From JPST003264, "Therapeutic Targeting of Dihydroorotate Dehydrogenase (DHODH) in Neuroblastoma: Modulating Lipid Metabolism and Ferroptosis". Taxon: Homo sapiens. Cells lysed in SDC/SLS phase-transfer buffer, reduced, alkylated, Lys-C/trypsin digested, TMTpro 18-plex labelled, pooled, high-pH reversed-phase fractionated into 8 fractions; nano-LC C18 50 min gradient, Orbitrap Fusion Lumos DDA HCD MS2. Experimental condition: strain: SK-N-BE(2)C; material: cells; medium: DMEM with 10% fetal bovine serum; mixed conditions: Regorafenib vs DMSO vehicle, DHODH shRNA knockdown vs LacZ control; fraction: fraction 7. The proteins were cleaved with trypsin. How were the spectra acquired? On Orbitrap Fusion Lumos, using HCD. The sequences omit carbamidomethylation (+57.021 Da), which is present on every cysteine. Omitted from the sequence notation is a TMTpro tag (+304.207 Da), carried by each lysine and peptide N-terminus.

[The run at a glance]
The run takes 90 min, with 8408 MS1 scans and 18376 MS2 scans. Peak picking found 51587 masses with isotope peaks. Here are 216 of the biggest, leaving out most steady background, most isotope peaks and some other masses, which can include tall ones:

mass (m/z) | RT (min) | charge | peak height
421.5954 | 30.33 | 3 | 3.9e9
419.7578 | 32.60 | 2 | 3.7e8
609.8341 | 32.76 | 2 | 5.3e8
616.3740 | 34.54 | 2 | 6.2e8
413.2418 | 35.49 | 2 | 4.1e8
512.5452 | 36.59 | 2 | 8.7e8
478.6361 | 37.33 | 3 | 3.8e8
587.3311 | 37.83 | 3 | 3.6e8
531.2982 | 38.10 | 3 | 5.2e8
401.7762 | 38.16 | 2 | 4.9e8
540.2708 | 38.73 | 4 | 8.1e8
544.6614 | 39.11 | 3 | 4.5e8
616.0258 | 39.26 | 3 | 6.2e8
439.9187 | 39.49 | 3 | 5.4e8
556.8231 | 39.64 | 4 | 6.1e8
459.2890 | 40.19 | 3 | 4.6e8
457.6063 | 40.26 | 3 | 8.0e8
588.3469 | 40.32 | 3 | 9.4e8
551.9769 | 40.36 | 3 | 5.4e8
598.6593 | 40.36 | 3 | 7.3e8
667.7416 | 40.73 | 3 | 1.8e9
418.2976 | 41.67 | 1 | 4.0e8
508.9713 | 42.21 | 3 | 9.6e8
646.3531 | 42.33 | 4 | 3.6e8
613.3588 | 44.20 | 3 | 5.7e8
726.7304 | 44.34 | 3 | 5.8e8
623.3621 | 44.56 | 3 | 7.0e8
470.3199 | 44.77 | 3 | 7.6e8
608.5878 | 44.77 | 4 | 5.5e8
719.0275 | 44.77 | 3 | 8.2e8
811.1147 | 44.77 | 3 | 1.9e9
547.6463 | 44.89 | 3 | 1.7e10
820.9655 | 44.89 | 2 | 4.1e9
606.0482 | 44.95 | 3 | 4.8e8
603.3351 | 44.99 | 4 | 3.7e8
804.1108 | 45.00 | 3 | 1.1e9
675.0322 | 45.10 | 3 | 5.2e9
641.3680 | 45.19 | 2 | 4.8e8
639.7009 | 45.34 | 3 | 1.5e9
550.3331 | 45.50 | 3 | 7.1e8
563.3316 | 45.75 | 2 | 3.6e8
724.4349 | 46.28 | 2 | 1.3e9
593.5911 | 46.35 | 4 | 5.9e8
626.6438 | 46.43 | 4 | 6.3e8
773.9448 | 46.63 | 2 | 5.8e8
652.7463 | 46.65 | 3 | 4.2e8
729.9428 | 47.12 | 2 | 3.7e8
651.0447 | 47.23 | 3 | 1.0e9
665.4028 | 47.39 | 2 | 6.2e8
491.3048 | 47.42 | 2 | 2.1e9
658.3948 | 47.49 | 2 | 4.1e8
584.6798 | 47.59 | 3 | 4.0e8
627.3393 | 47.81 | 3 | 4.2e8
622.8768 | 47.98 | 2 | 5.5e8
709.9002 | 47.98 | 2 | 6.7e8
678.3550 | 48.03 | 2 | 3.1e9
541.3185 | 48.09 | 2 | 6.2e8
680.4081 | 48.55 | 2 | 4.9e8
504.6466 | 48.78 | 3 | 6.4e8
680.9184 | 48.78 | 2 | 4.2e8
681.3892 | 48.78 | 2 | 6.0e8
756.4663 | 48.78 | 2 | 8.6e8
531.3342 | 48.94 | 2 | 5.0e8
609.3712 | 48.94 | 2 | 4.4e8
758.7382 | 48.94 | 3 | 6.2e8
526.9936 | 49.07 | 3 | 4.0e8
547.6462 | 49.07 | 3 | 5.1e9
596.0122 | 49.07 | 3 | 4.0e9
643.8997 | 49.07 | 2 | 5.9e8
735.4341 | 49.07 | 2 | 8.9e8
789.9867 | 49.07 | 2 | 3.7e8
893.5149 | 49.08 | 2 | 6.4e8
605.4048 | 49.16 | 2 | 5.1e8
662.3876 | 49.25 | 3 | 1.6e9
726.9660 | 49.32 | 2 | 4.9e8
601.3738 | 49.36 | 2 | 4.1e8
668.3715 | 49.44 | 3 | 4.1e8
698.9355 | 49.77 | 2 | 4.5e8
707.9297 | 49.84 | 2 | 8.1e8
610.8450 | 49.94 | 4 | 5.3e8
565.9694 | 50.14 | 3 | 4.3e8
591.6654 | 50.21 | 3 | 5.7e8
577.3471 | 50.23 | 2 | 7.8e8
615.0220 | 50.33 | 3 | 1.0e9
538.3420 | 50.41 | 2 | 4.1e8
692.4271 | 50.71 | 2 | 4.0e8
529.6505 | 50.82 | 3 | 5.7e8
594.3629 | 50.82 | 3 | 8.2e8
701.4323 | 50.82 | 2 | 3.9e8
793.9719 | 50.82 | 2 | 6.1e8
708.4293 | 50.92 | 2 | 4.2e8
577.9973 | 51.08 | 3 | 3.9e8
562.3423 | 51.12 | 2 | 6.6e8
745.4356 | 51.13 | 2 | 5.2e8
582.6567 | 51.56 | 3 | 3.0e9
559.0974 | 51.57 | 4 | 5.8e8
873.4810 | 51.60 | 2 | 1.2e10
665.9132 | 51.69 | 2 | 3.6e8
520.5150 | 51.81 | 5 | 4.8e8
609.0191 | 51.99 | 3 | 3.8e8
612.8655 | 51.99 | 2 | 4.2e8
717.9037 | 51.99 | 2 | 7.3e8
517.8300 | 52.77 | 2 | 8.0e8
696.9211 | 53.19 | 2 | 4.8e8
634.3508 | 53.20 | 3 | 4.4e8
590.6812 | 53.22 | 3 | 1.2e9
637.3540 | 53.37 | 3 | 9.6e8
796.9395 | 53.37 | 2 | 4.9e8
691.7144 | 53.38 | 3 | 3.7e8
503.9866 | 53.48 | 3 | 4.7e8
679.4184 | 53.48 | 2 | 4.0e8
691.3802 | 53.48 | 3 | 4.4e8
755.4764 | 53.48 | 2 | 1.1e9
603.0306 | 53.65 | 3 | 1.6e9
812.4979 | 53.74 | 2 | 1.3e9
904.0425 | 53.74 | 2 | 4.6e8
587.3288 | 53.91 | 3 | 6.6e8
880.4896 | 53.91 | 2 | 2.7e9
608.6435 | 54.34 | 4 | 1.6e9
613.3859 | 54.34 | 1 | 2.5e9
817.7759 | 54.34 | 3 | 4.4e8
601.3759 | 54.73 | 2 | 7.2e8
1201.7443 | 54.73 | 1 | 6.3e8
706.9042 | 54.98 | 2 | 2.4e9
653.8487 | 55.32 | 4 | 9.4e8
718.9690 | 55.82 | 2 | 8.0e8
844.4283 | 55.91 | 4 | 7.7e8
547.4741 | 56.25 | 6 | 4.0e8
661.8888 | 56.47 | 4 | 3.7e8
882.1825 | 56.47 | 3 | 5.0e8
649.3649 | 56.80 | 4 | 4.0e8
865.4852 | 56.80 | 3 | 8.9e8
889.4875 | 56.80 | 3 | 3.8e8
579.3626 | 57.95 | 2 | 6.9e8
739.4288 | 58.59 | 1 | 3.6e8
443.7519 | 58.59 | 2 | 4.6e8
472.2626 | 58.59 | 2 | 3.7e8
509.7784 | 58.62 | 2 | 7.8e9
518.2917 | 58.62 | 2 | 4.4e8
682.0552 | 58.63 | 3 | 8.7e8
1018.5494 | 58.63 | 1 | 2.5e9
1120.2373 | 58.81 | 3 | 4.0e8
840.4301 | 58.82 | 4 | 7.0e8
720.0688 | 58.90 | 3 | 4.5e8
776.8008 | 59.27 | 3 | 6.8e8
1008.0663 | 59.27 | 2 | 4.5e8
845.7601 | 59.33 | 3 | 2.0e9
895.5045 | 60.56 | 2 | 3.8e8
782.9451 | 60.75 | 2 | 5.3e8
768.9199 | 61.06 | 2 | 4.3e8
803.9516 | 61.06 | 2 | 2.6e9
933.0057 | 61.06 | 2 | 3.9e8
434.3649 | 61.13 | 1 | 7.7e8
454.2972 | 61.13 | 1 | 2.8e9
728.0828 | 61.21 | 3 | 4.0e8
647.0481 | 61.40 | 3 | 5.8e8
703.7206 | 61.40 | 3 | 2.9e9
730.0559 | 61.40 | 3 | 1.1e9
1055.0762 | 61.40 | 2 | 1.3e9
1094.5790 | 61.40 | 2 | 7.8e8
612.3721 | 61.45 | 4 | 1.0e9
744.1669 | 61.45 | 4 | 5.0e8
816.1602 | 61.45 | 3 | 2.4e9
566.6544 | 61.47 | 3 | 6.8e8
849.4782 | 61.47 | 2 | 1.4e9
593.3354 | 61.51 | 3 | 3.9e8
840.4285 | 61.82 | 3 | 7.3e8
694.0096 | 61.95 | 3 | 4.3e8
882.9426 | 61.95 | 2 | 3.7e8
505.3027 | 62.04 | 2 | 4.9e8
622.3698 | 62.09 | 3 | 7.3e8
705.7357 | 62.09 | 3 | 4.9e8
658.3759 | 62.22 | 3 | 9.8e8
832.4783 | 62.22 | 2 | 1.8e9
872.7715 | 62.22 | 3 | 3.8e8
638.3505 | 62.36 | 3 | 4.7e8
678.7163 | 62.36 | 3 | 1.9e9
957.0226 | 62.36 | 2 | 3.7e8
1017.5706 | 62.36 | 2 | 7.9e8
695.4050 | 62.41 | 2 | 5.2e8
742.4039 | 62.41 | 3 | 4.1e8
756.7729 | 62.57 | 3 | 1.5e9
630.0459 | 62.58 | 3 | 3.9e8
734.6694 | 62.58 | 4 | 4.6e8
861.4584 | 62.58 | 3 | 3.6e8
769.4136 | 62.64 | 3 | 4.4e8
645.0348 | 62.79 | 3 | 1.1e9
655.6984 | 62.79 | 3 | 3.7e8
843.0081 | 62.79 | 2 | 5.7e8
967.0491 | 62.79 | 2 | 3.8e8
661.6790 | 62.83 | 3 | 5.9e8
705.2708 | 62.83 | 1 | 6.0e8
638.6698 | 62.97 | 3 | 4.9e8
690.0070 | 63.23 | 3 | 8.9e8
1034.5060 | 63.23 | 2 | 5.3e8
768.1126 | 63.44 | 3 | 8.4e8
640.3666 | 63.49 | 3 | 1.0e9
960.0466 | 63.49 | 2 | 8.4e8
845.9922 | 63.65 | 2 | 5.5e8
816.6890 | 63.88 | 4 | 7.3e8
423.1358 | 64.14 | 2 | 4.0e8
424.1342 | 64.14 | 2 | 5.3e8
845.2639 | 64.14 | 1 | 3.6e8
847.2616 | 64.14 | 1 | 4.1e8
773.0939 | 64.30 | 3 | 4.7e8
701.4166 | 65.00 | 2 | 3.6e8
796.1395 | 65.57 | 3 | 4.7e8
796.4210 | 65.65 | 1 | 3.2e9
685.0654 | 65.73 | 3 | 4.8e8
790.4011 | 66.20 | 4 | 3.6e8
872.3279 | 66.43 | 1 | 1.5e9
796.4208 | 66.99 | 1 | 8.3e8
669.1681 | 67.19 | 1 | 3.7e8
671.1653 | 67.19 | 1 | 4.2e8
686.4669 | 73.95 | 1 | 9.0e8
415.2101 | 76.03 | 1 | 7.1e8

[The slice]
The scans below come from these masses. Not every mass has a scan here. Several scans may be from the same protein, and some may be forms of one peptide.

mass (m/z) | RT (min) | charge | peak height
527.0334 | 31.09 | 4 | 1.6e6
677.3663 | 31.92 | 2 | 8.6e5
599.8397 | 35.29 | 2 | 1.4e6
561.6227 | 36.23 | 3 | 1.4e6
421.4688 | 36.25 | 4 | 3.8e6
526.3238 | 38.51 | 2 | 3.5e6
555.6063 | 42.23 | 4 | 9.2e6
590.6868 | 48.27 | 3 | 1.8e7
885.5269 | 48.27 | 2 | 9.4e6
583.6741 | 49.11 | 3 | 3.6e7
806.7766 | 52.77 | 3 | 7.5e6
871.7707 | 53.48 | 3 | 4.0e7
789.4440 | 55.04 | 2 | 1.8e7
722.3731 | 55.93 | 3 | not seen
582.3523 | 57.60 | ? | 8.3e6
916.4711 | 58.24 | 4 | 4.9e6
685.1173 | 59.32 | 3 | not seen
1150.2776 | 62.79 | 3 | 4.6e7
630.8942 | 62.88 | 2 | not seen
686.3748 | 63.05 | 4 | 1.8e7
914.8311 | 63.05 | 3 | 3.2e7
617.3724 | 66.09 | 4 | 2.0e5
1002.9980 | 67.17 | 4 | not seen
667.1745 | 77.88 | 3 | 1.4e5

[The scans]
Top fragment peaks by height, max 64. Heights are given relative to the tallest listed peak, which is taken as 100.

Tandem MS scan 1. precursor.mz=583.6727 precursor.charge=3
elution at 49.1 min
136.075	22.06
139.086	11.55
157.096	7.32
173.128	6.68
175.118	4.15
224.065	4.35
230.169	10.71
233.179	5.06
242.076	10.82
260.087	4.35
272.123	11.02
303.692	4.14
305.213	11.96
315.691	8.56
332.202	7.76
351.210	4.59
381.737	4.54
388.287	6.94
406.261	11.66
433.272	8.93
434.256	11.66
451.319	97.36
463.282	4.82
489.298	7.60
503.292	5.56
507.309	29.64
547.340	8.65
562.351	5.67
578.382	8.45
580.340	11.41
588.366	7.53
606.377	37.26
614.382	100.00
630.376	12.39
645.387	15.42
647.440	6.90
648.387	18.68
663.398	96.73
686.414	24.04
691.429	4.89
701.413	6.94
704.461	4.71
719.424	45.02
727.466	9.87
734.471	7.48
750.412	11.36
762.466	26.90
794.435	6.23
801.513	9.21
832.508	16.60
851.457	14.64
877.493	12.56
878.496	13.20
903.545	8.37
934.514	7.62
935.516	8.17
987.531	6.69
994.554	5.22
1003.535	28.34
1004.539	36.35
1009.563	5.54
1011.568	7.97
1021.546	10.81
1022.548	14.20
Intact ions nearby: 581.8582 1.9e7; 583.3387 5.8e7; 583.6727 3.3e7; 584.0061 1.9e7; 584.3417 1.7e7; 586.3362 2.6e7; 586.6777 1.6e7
Marked peaks: 305.213: intact tag | 433.272: b1 | 451.319: y1 | 580.340: b2 | 647.440: y3 | 704.461: y4 | 794.435: b4 | 801.513: y5 | 851.457: b5
Best hit: QFVDGPPGPVK
Certainty: strong, 90%
Other candidates: none
Looks chimeric with: TTVGVDGSLYK [z=3] - 507.309: b2 | 606.377: b3 | 614.382: y2 | 663.398: b4 | 727.466: y3 | 762.466: b5 | 877.493: b6 | 934.514: b7 | 1021.546: b8

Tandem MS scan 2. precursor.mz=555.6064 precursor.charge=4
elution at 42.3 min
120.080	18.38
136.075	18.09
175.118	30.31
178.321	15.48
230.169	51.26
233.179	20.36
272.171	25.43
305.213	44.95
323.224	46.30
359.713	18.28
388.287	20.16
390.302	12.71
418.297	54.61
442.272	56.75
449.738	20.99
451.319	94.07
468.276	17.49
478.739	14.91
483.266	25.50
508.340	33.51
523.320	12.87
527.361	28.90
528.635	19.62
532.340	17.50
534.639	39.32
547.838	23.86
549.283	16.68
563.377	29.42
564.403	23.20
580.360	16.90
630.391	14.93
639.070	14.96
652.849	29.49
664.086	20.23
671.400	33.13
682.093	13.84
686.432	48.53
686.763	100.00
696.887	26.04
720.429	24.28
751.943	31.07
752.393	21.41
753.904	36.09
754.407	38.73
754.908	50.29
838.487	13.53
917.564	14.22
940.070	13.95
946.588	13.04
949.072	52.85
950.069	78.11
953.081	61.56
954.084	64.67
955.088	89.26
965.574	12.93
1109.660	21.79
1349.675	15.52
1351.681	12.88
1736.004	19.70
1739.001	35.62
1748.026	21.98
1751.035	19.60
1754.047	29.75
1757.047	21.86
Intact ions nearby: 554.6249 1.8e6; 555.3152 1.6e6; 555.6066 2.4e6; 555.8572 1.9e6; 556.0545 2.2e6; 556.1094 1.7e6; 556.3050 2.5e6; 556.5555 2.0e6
Marked peaks: 305.213: intact tag | 390.302: a1 | 418.297: b1 | 451.319: y1 | 547.838: b4++ | 563.377: y4++ | 580.360: y2
Best hit: IKEDKLEK
Certainty: strong, 85%
Other candidates: LKEDKLEK - very weak, 5%

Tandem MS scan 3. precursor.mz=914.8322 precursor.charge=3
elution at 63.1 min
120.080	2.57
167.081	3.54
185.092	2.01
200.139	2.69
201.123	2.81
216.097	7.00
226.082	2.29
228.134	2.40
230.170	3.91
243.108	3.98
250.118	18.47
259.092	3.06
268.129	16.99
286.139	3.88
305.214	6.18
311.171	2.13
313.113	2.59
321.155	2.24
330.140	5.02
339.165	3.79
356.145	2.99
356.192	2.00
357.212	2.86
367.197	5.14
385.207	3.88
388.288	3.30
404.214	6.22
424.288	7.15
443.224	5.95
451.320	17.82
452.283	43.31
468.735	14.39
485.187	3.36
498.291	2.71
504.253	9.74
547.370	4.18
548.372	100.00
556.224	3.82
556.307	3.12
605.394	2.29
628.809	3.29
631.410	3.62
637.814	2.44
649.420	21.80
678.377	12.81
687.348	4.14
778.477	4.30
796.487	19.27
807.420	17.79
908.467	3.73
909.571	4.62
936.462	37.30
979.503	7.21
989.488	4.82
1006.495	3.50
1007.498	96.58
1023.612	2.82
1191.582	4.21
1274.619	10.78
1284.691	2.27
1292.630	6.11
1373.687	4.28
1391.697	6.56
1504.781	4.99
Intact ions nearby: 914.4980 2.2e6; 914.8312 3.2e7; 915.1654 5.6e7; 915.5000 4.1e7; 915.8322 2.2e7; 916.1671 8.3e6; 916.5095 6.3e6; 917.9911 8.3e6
Marked peaks: 120.080: imm. F | 167.081: int PS-H2O | 185.092: int PS | 200.139: int NL-CO | 201.123: int TV | 216.097: int SQ | 228.134: int NL | 243.108: int QN | 259.092: int EE | 268.129: int PST-H2O | 286.139: int PST | 305.214: intact tag | 330.140: int SQN | 356.145: int PEE | 356.192: int QNL | 385.207: int PSTV | 424.288: a1 | 443.224: int LSQN | 451.320: y1 | 452.283: b1 | 485.187: int PEEE | 498.291: int PSTVL | 548.372: y2 | 556.224: int PEEEA | 631.410: y3-H2O | 649.420: y3 | 678.377: b3 | 778.477: y4-H2O | 796.487: y4 | 807.420: b4 | 908.467: a5 | 909.571: y5 | 936.462: b5 | 979.503: a6 | 989.488: b6-H2O | 1007.498: b6 | 1023.612: y6 | 1191.582: b8 | 1274.619: b9-H2O | 1292.630: b9 | 1373.687: b10-H2O | 1391.697: b10 | 1504.781: b11
Best hit: FPEEEAPSTVLSQNLFTPK
Certainty: very strong, 99%
Other candidates: none

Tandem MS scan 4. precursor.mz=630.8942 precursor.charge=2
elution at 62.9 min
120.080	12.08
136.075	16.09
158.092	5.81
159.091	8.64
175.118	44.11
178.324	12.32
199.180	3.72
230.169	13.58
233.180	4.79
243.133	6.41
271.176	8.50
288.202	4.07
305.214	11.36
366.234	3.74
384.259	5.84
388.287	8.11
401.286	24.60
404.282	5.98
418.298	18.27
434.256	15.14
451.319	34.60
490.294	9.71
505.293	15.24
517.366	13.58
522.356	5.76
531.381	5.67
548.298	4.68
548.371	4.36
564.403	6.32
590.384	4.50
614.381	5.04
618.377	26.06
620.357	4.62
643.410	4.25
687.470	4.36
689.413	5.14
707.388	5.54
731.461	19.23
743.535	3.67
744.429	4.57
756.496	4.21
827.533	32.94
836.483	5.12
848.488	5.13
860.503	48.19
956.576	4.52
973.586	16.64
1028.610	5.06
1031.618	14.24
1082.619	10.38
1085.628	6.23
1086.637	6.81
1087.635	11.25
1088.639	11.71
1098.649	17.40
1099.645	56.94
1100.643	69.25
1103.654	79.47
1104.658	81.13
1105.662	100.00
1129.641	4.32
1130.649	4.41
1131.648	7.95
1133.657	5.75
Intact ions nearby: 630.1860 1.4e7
Marked peaks: 158.092: y1-NH3 | 175.118: y1 | 271.176: y2-NH3 | 288.202: y2 | 305.214: intact tag | 384.259: y3-NH3 | 401.286: y3 | 434.256: b1 | 505.293: b2 | 590.384: a3 | 618.377: b3 | 643.410: y5 | 731.461: b4 | 756.496: y6 | 827.533: y7 | 860.503: b5 | 973.586: b6
Best hit: EALLELLR
Certainty: very strong, 99%
Other candidates: none

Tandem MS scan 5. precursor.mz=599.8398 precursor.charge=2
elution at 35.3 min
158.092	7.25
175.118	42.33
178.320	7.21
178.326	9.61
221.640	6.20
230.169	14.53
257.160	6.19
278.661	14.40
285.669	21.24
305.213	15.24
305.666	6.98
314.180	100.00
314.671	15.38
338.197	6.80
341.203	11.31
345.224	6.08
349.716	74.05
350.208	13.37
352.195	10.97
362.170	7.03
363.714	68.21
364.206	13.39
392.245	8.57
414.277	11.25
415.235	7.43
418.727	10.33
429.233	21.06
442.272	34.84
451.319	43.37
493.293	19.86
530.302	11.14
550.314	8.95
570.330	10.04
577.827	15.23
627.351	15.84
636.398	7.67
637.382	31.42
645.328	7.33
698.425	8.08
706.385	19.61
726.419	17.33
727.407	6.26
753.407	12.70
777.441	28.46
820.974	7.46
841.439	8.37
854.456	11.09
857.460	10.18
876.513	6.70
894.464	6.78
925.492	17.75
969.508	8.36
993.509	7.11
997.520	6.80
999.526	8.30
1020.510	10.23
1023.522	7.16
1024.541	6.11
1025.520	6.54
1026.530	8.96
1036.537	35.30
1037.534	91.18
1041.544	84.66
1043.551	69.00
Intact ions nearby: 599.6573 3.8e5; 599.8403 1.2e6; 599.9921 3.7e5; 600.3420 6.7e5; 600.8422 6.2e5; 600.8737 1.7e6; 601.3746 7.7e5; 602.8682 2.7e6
Marked peaks: 158.092: y1-NH3 | 175.118: y1 | 257.160: y2-NH3 | 305.213: intact tag | 345.224: y3 | 392.245: b1 | 493.293: b2 | 706.385: y6 | 753.407: b4 | 854.456: b5 | 925.492: b6
Best hit: STPYTAVR
Certainty: strong, 90%
Other candidates: none

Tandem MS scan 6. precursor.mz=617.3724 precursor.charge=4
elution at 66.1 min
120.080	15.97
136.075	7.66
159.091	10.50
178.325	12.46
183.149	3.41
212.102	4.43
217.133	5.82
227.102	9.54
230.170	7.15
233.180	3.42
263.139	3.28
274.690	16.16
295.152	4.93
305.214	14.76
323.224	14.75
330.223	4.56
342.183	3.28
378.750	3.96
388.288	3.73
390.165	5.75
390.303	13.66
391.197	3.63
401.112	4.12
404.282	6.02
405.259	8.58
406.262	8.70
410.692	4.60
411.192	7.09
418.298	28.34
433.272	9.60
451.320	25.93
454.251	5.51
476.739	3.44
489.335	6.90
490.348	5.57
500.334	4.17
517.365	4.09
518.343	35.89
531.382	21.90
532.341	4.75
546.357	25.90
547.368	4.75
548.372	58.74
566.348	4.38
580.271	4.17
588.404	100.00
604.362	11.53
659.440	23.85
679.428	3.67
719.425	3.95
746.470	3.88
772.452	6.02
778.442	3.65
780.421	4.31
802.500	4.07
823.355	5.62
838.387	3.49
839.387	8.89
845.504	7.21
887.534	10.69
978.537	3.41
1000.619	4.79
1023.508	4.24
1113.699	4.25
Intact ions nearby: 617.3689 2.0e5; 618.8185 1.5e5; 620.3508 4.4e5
Marked peaks: 120.080: imm. F | 274.690: y2++ | 305.214: intact tag | 342.183: int LPM | 433.272: b1 | 451.320: y1 | 546.357: b2 | 548.372: y2 | 659.440: b3 | 887.534: b5 | 1000.619: b6 | 1113.699: b7
Best hit: QLLPMLLQGTSIFTAPK
Certainty: very strong, 99%
Other candidates: none

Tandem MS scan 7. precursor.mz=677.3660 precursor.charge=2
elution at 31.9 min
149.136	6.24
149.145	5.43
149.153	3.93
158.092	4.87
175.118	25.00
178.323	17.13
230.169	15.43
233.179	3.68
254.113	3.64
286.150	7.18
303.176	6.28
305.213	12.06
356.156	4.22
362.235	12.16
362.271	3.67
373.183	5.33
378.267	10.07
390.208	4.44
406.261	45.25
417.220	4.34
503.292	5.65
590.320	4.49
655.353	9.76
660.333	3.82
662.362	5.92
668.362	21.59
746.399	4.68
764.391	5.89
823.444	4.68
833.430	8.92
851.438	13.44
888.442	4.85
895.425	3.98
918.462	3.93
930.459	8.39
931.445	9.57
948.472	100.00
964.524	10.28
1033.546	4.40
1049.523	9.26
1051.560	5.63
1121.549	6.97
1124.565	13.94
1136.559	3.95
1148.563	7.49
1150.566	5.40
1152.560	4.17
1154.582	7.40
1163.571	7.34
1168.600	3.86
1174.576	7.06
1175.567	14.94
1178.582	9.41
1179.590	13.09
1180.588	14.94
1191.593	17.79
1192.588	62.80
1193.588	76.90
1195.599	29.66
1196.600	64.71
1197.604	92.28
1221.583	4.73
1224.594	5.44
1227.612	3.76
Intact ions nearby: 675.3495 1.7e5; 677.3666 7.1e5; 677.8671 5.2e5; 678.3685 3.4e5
Marked peaks: 158.092: y1-NH3 | 175.118: y1 | 286.150: y2-NH3 | 303.176: y2 | 305.213: intact tag | 373.183: y3-NH3 | 378.267: a1 | 390.208: y3 | 406.261: b1 | 503.292: y4 | 590.320: y5 | 660.333: y6-NH3 | 668.362: precursor-H2O++ | 746.399: b5-H2O | 764.391: y7 | 823.444: a6 | 833.430: b6-H2O | 851.438: b6 | 930.459: y9-H2O | 931.445: y9-NH3 | 948.472: y9 | 964.524: b7 | 1033.546: b8-H2O | 1051.560: b8
Best hit: TPSSSSLSQR
Certainty: very strong, 99%
Other candidates: none

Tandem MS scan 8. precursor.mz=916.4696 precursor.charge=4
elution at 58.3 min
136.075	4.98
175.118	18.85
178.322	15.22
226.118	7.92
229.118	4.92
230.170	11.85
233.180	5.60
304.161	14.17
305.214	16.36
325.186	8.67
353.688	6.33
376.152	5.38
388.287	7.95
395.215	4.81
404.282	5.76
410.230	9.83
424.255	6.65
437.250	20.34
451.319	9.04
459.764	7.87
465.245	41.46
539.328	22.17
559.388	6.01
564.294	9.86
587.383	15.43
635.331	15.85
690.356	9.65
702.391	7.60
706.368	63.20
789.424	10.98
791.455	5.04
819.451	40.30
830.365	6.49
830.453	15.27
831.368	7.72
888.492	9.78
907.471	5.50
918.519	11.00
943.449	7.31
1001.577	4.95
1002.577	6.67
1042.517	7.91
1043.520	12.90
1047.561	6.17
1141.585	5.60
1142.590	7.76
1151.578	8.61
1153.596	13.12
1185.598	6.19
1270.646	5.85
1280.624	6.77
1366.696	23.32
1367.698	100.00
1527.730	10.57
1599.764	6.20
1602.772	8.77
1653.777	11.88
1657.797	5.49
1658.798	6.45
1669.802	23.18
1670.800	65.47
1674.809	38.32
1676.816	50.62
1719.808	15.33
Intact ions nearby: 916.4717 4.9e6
Marked peaks: 136.075: imm. Y | 175.118: y1 | 305.214: intact tag | 376.152: int VEM[Oxidation] | 539.328: y5 | 564.294: b3 | 587.383: int PGK | 635.331: b4 | 690.356: y12++ | 702.391: y6 | 706.368: b5 | 791.455: a6 | 819.451: b6 | 830.453: y7 | 918.519: b7 | 1047.561: b8 | 1142.590: b16++ | 1151.578: y10 | 1153.596: y18-CH4SO++ | 1185.598: y18++ | 1280.624: y11 | 1602.772: b24-NH3++ | 1719.808: y15-CH4SO
Best hit: SGDAAIVEM[Oxidation]VPGKPM[Oxidation]CVESFSQYPPLGR
Certainty: very strong, 98%
Other candidates: none

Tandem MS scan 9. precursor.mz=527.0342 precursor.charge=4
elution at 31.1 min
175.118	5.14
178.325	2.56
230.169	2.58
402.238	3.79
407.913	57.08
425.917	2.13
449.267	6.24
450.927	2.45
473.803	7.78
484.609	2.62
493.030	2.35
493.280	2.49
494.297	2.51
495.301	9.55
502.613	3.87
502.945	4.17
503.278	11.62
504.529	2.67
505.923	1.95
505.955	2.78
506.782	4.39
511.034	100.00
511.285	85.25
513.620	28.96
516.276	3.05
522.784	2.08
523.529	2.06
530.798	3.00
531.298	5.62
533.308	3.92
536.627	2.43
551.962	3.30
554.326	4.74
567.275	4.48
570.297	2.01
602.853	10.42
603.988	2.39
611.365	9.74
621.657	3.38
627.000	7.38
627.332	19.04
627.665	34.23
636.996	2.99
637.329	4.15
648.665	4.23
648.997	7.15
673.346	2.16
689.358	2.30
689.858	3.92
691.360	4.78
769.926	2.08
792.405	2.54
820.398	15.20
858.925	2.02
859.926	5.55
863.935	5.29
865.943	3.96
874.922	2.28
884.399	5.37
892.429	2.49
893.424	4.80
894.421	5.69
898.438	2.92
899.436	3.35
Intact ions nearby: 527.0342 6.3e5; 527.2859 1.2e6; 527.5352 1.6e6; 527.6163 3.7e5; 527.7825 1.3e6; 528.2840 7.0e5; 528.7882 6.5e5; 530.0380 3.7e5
Marked peaks: 503.278: b2-CH4SO | 511.034: precursor-CH4SO++++ | 511.285: precursor-CH4SO++++ M+1 | 522.784: precursor-NH3++++ | 567.275: b2 | 769.926: y10++ | 898.438: b5 | 899.436: b5 M+1
Best hit: M[Oxidation]DSPFLELWQSK
Certainty: weak, 60%
Other candidates: something else - weak, 40%

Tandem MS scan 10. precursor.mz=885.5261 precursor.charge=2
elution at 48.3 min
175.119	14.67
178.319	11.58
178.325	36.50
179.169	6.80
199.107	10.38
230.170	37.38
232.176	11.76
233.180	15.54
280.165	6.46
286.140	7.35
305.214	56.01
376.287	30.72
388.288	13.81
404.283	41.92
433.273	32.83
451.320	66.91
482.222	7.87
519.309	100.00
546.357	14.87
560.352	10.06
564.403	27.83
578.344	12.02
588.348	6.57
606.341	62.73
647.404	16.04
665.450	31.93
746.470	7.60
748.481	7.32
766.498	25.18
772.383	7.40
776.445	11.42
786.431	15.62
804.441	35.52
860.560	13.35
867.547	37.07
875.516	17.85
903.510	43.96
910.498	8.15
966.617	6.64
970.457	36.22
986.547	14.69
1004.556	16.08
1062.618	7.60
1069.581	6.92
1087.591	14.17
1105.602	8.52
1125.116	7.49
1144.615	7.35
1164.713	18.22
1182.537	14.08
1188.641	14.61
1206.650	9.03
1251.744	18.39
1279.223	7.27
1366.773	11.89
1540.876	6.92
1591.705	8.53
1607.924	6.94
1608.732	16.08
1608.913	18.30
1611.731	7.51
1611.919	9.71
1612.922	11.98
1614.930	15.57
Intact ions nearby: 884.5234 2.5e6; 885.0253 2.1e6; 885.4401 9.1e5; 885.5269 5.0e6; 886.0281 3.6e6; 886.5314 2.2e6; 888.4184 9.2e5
Marked peaks: 199.107: int PT | 286.140: int SPT | 305.214: intact tag | 376.287: a1 | 404.283: b1 | 451.320: y1 | 519.309: b2 | 564.403: y2 | 578.344: a3 | 606.341: b3 | 665.450: y3 | 748.481: y4-H2O | 766.498: y4 | 776.445: a5 | 786.431: b5-H2O | 804.441: b5 | 867.547: y5 | 875.516: a6 | 903.510: b6 | 966.617: y6 | 986.547: b7-H2O | 1004.556: b7 | 1087.591: b8-H2O | 1105.602: b8 | 1164.713: y8 | 1188.641: b9-H2O | 1206.650: b9 | 1251.744: y9 | 1366.773: y10
Best hit: VDSPTVTTTLK
Certainty: very strong, 99%
Other candidates: none

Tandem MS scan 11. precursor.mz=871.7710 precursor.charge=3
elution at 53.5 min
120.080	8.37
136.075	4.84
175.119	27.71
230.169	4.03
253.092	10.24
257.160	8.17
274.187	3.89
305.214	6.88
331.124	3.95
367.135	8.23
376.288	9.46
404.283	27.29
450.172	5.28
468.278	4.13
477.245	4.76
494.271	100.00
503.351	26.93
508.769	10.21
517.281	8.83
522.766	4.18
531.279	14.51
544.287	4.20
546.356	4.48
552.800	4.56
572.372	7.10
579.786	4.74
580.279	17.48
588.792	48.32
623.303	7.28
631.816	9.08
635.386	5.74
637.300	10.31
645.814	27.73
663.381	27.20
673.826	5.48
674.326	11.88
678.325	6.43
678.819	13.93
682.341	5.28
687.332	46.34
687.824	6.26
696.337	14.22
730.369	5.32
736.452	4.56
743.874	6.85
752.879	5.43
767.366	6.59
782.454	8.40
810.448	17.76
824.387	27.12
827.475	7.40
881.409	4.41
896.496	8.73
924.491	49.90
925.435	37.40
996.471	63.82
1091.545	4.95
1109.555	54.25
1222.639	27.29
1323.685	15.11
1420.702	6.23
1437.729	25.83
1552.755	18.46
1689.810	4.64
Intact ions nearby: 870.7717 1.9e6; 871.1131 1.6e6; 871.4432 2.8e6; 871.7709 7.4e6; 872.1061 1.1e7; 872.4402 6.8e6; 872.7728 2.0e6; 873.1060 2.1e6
Marked peaks: 120.080: imm. F | 136.075: imm. Y | 175.119: y1 | 253.092: int HD | 257.160: y2-NH3 | 274.187: y2 | 305.214: intact tag | 331.124: int DNT | 367.135: int NHD | 376.288: a1 | 404.283: b1 | 477.245: y4-NH3 | 494.271: y4 | 503.351: b2 | 522.766: b6-NH3++ | 531.279: b6++ | 579.786: b7-H2O++ | 580.279: b7-NH3++ | 588.792: b7++ | 635.386: a3 | 637.300: b8-NH3++ | 645.814: b8++ | 663.381: b3 | 687.332: b9-H2O++ | 687.824: b9-NH3++ | 696.337: b9++ | 743.874: b10-H2O++ | 752.879: b10++ | 767.366: y7 | 782.454: a4 | 810.448: b4 | 824.387: y8 | 896.496: a5 | 924.491: b5 | 925.435: y9 | 996.471: y10 | 1091.545: y11-H2O | 1109.555: y11 | 1222.639: y12 | 1323.685: y13 | 1420.702: y14-NH3 | 1437.729: y14 | 1552.755: y15 | 1689.810: y16
Best hit: VVCFNHDNTLLATGGTDGYVR
Certainty: very strong, 99%
Other candidates: none

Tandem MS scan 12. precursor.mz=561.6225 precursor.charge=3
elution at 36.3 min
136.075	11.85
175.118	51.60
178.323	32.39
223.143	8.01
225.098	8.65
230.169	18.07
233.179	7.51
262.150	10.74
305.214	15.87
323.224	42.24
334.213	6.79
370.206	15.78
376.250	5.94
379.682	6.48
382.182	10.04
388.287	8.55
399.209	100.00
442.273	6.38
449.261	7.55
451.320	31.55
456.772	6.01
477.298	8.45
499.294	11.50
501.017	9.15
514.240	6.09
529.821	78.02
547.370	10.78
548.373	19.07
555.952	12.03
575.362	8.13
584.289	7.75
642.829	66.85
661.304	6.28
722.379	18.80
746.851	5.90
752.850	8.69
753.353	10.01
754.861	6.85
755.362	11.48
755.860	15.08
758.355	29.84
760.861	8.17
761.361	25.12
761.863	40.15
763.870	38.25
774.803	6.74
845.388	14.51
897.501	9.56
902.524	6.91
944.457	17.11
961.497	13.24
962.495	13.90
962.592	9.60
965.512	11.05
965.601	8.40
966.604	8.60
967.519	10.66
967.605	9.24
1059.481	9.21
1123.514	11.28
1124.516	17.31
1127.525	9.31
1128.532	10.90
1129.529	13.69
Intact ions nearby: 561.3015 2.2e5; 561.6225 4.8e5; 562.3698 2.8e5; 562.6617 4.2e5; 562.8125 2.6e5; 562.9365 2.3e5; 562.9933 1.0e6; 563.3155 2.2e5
Marked peaks: 136.075: imm. Y | 175.118: y1 | 262.150: y2 | 305.214: intact tag | 370.206: b3++ | 379.682: y6++ | 382.182: y3-NH3 | 399.209: y3 | 514.240: y4 | 555.952: precursor-NH3+++ | 642.829: b8++ | 661.304: y5 | 722.379: b3-NH3 | 758.355: y6 | 845.388: y7 | 944.457: y8 | 1059.481: y9
Best hit: YRDVSPFDHSR
Certainty: very strong, 99%
Other candidates: none

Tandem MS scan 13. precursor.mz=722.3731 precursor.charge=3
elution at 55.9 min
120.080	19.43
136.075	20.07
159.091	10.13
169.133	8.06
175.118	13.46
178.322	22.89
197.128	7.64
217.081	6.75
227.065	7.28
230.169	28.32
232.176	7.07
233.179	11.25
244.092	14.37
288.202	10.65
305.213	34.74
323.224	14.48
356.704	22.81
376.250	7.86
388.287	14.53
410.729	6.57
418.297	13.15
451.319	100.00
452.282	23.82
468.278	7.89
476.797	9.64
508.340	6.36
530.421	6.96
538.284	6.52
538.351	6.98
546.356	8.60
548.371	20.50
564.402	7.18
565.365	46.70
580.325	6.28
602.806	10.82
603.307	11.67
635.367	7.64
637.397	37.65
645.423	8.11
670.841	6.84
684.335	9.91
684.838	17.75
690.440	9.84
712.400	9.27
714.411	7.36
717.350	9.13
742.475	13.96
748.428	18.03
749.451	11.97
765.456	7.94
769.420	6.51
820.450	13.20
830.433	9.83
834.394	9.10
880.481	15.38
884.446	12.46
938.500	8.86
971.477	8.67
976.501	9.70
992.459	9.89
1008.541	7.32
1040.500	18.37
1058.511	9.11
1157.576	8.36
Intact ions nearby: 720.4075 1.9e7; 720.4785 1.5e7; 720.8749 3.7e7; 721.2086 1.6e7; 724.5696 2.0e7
Marked peaks: 120.080: imm. F | 159.091: imm. W | 305.213: intact tag | 451.319: y1 | 452.282: b1 | 565.365: b2 | 637.397: y2 | 712.400: b3 | 748.428: y3-NH3 | 765.456: y3 | 769.420: b4 | 820.450: b5-CH4SO | 880.481: y4 | 884.446: b5 | 971.477: b6 | 1008.541: y5 | 1040.500: b7-H2O | 1058.511: b7 | 1157.576: b8
Best hit: FIM[Oxidation]GDSSVQDQWK
Certainty: very strong, 99%
Other candidates: none

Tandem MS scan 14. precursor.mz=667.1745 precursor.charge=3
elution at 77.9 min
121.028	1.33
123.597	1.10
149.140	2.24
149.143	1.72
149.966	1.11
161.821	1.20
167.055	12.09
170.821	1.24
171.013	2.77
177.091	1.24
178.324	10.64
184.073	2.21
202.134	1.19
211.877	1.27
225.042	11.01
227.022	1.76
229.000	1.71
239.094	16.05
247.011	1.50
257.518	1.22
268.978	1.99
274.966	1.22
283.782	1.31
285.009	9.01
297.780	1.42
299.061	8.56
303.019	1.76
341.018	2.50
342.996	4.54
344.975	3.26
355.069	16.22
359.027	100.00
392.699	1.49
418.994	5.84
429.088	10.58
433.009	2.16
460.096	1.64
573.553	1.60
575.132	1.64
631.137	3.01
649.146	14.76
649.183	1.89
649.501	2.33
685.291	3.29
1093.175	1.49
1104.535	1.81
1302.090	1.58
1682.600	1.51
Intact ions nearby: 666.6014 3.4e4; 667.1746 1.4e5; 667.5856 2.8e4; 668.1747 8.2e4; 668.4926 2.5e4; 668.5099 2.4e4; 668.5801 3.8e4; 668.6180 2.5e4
Marked peaks: no ion series assigned
Best hit: unidentified

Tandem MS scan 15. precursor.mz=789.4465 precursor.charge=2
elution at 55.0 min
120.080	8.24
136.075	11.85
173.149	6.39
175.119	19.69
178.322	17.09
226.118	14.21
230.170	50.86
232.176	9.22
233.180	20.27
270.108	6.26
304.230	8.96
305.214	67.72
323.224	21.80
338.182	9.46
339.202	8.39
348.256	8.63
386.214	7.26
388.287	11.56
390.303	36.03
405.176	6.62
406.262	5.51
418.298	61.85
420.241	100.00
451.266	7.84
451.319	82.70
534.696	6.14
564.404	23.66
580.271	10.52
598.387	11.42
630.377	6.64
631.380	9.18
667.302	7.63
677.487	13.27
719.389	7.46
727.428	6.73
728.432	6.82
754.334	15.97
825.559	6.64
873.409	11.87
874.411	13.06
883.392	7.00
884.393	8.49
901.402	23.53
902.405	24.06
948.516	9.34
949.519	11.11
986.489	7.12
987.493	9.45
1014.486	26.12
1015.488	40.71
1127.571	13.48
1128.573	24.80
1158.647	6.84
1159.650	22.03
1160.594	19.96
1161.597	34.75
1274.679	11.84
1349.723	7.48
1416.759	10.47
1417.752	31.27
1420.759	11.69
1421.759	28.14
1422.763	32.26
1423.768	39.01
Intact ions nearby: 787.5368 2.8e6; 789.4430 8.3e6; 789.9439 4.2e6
Marked peaks: 120.080: imm. F | 305.214: intact tag | 420.241: b1 | 451.319: y1 | 564.404: y2 | 580.271: b2 | 667.302: b3 | 677.487: y3 | 754.334: b4 | 873.409: a5 | 874.411: a5 M+1 | 883.392: b5-H2O | 901.402: b5 | 902.405: b5 M+1 | 986.489: a6 | 1014.486: b6 | 1127.571: b7 | 1158.647: y7
Best hit: N[Deamidated]CSSFLIK
Certainty: very strong, 99%
Other candidates: none

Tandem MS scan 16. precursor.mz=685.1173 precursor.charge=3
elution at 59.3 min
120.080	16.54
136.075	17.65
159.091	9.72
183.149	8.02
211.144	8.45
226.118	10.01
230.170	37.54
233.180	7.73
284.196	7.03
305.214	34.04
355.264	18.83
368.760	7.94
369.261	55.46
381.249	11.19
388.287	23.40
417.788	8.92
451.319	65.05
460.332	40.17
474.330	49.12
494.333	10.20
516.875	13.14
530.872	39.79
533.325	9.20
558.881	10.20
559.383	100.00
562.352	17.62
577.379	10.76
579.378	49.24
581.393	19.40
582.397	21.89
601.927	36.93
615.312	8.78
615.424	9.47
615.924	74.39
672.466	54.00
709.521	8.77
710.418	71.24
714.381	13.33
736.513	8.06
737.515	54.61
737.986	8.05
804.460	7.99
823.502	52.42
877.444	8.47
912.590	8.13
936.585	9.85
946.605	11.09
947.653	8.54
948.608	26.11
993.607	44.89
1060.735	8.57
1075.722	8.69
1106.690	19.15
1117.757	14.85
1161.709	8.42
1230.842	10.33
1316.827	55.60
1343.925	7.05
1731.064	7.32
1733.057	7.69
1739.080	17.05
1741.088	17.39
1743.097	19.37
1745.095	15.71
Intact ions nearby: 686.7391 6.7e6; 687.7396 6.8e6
Marked peaks: 183.149: int PI-CO | 211.144: int PI | 284.196: int IIG | 305.214: intact tag | 369.261: b1++ | 381.249: int PIIG | 417.788: b2++ | 451.319: y1 | 474.330: b3++ | 494.333: int PIIGI | 530.872: b4++ | 559.383: b5++ | 562.352: y2-NH3 | 579.378: y2 | 615.924: b6++ | 672.466: b7++ | 709.521: a1 | 710.418: y3 | 737.515: b1 | 737.986: b8++ | 823.502: y4 | 936.585: y5 | 947.653: b3 | 993.607: y6 | 1060.735: b4 | 1106.690: y7 | 1117.757: b5 | 1230.842: b6 | 1316.827: y9 | 1343.925: b7
Best hit: KPIIGILMQK
Certainty: very strong, 99%
Other candidates: none

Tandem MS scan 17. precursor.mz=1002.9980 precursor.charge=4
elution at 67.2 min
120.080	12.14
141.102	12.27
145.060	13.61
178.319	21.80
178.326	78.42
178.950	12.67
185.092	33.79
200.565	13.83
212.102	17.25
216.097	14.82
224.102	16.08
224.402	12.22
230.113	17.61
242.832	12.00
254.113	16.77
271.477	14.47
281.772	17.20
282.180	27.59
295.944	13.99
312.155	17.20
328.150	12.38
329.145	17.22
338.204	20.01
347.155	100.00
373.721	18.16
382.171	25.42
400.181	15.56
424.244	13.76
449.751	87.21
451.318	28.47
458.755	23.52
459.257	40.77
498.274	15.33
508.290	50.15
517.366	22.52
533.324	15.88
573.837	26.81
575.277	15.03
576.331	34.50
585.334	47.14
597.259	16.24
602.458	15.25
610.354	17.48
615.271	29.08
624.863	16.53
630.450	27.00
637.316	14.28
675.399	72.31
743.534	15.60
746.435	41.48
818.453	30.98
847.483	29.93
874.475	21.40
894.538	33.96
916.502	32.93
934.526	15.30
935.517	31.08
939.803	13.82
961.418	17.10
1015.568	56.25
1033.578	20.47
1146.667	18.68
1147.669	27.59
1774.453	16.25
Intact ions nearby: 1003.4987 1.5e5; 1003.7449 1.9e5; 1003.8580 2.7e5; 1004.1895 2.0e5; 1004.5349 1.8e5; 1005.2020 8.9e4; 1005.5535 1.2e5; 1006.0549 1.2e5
Marked peaks: 145.060: y2-H2O | 282.180: int PAL | 328.150: int TEP | 329.145: y4-H2O | 347.155: y4 | 400.181: int PSSQ | 576.331: b3 | 610.354: int PALSQI | 615.271: int PSSQSQ | 675.399: b4 | 746.435: b5 | 847.483: b6 | 916.502: b7-H2O | 961.418: y10 | 1015.568: b8-H2O | 1033.578: b8 | 1146.667: b9
Best hit: AEAVATSVLTQMADQSTEPALSQIVMAPSSQSQPSGS
Certainty: strong, 90%
Other candidates: none

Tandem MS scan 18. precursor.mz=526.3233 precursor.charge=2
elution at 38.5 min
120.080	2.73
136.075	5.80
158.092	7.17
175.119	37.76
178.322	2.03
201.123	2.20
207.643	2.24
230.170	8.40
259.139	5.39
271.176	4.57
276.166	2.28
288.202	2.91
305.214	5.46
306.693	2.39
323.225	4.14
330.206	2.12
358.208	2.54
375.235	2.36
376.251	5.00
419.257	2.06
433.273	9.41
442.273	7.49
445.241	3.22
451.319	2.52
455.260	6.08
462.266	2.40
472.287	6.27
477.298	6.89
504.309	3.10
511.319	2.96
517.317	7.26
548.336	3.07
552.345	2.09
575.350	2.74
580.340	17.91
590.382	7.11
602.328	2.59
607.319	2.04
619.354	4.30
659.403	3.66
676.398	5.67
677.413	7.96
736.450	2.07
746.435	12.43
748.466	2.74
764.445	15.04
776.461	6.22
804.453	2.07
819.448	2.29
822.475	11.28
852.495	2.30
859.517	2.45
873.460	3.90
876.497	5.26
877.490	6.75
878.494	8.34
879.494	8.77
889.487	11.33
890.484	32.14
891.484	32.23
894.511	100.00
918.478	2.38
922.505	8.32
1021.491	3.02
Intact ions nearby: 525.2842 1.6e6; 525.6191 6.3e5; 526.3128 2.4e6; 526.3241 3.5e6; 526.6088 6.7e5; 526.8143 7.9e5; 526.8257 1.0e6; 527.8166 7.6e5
Marked peaks: 158.092: y1-NH3 | 175.119: y1 | 271.176: y2-NH3 | 288.202: y2 | 305.214: intact tag | 358.208: y3-NH3 | 375.235: y3 | 376.251: b1 | 445.241: y4-NH3 | 462.266: y4 | 477.298: b2 | 517.317: precursor-H2O++ | 575.350: y5 | 590.382: b3 | 659.403: b4-H2O | 676.398: y6 | 677.413: b4 | 736.450: a5 | 746.435: b5-H2O | 764.445: b5 | 859.517: b6-H2O
Best hit: ATLSSIR
Certainty: very strong, 99%
Other candidates: none

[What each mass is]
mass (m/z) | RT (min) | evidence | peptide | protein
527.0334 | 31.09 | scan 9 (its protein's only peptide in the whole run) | M[Oxidation]DSPFLELWQSK (uncertain) | TMEM63A, if the peptide is right (rests on one peptide)
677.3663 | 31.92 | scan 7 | TPSSSSLSQR | RACGAP1
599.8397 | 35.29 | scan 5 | STPYTAVR | RER1
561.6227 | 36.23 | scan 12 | YRDVSPFDHSR | PTPN1
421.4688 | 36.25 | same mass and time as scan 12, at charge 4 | YRDVSPFDHSR | PTPN1
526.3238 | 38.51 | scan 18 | ATLSSIR | RPL28
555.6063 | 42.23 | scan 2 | IKEDKLEK | KLC1 (or a close relative)
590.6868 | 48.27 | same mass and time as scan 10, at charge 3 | VDSPTVTTTLK | KLC1
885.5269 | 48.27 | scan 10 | VDSPTVTTTLK | KLC1
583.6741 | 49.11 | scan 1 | QFVDGPPGPVK | RACGAP1
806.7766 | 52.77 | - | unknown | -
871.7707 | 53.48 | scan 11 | VVCFNHDNTLLATGGTDGYVR | PREB
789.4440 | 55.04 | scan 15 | N[Deamidated]CSSFLIK | RPL28
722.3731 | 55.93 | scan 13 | FIM[Oxidation]GDSSVQDQWK | PTPN1
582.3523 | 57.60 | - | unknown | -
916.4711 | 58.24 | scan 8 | SGDAAIVEM[Oxidation]VPGKPM[Oxidation]CVESFSQYPPLGR | EEF1A2
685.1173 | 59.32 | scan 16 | KPIIGILMQK | GGH
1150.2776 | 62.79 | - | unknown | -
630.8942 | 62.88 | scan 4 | EALLELLR | BYSL
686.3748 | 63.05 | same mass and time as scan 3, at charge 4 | FPEEEAPSTVLSQNLFTPK | RPN2
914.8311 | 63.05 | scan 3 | FPEEEAPSTVLSQNLFTPK | RPN2
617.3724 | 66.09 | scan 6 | QLLPMLLQGTSIFTAPK | MOV10
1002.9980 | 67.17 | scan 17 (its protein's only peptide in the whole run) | AEAVATSVLTQMADQSTEPALSQIVMAPSSQSQPSGS | ATF2 (rests on one peptide)
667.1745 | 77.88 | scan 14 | unknown | -

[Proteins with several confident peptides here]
- Scans 1 and 7: 2 peptides of Rac GTPase-activating protein 1 (RACGAP1, Q9H0H5). These scans cover residues 189-199 and 588-597 of its 632 residues.
- Scans 2 and 10: 2 peptides of Kinesin light chain 1 (KLC1, Q07866). These scans cover residues 11-18 and 458-468 of its 573 residues. 1 of the peptides could also come from a close relative.
- Scans 12 and 13: 2 peptides of Tyrosine-protein phosphatase non-receptor type 1 (PTPN1, P18031). These scans cover residues 46-56 and 280-292 of its 435 residues.
- Scans 15 and 18: 2 peptides of Large ribosomal subunit protein eL28 (RPL28, P46779). These scans cover residues 12-19 and 88-94 of its 137 residues.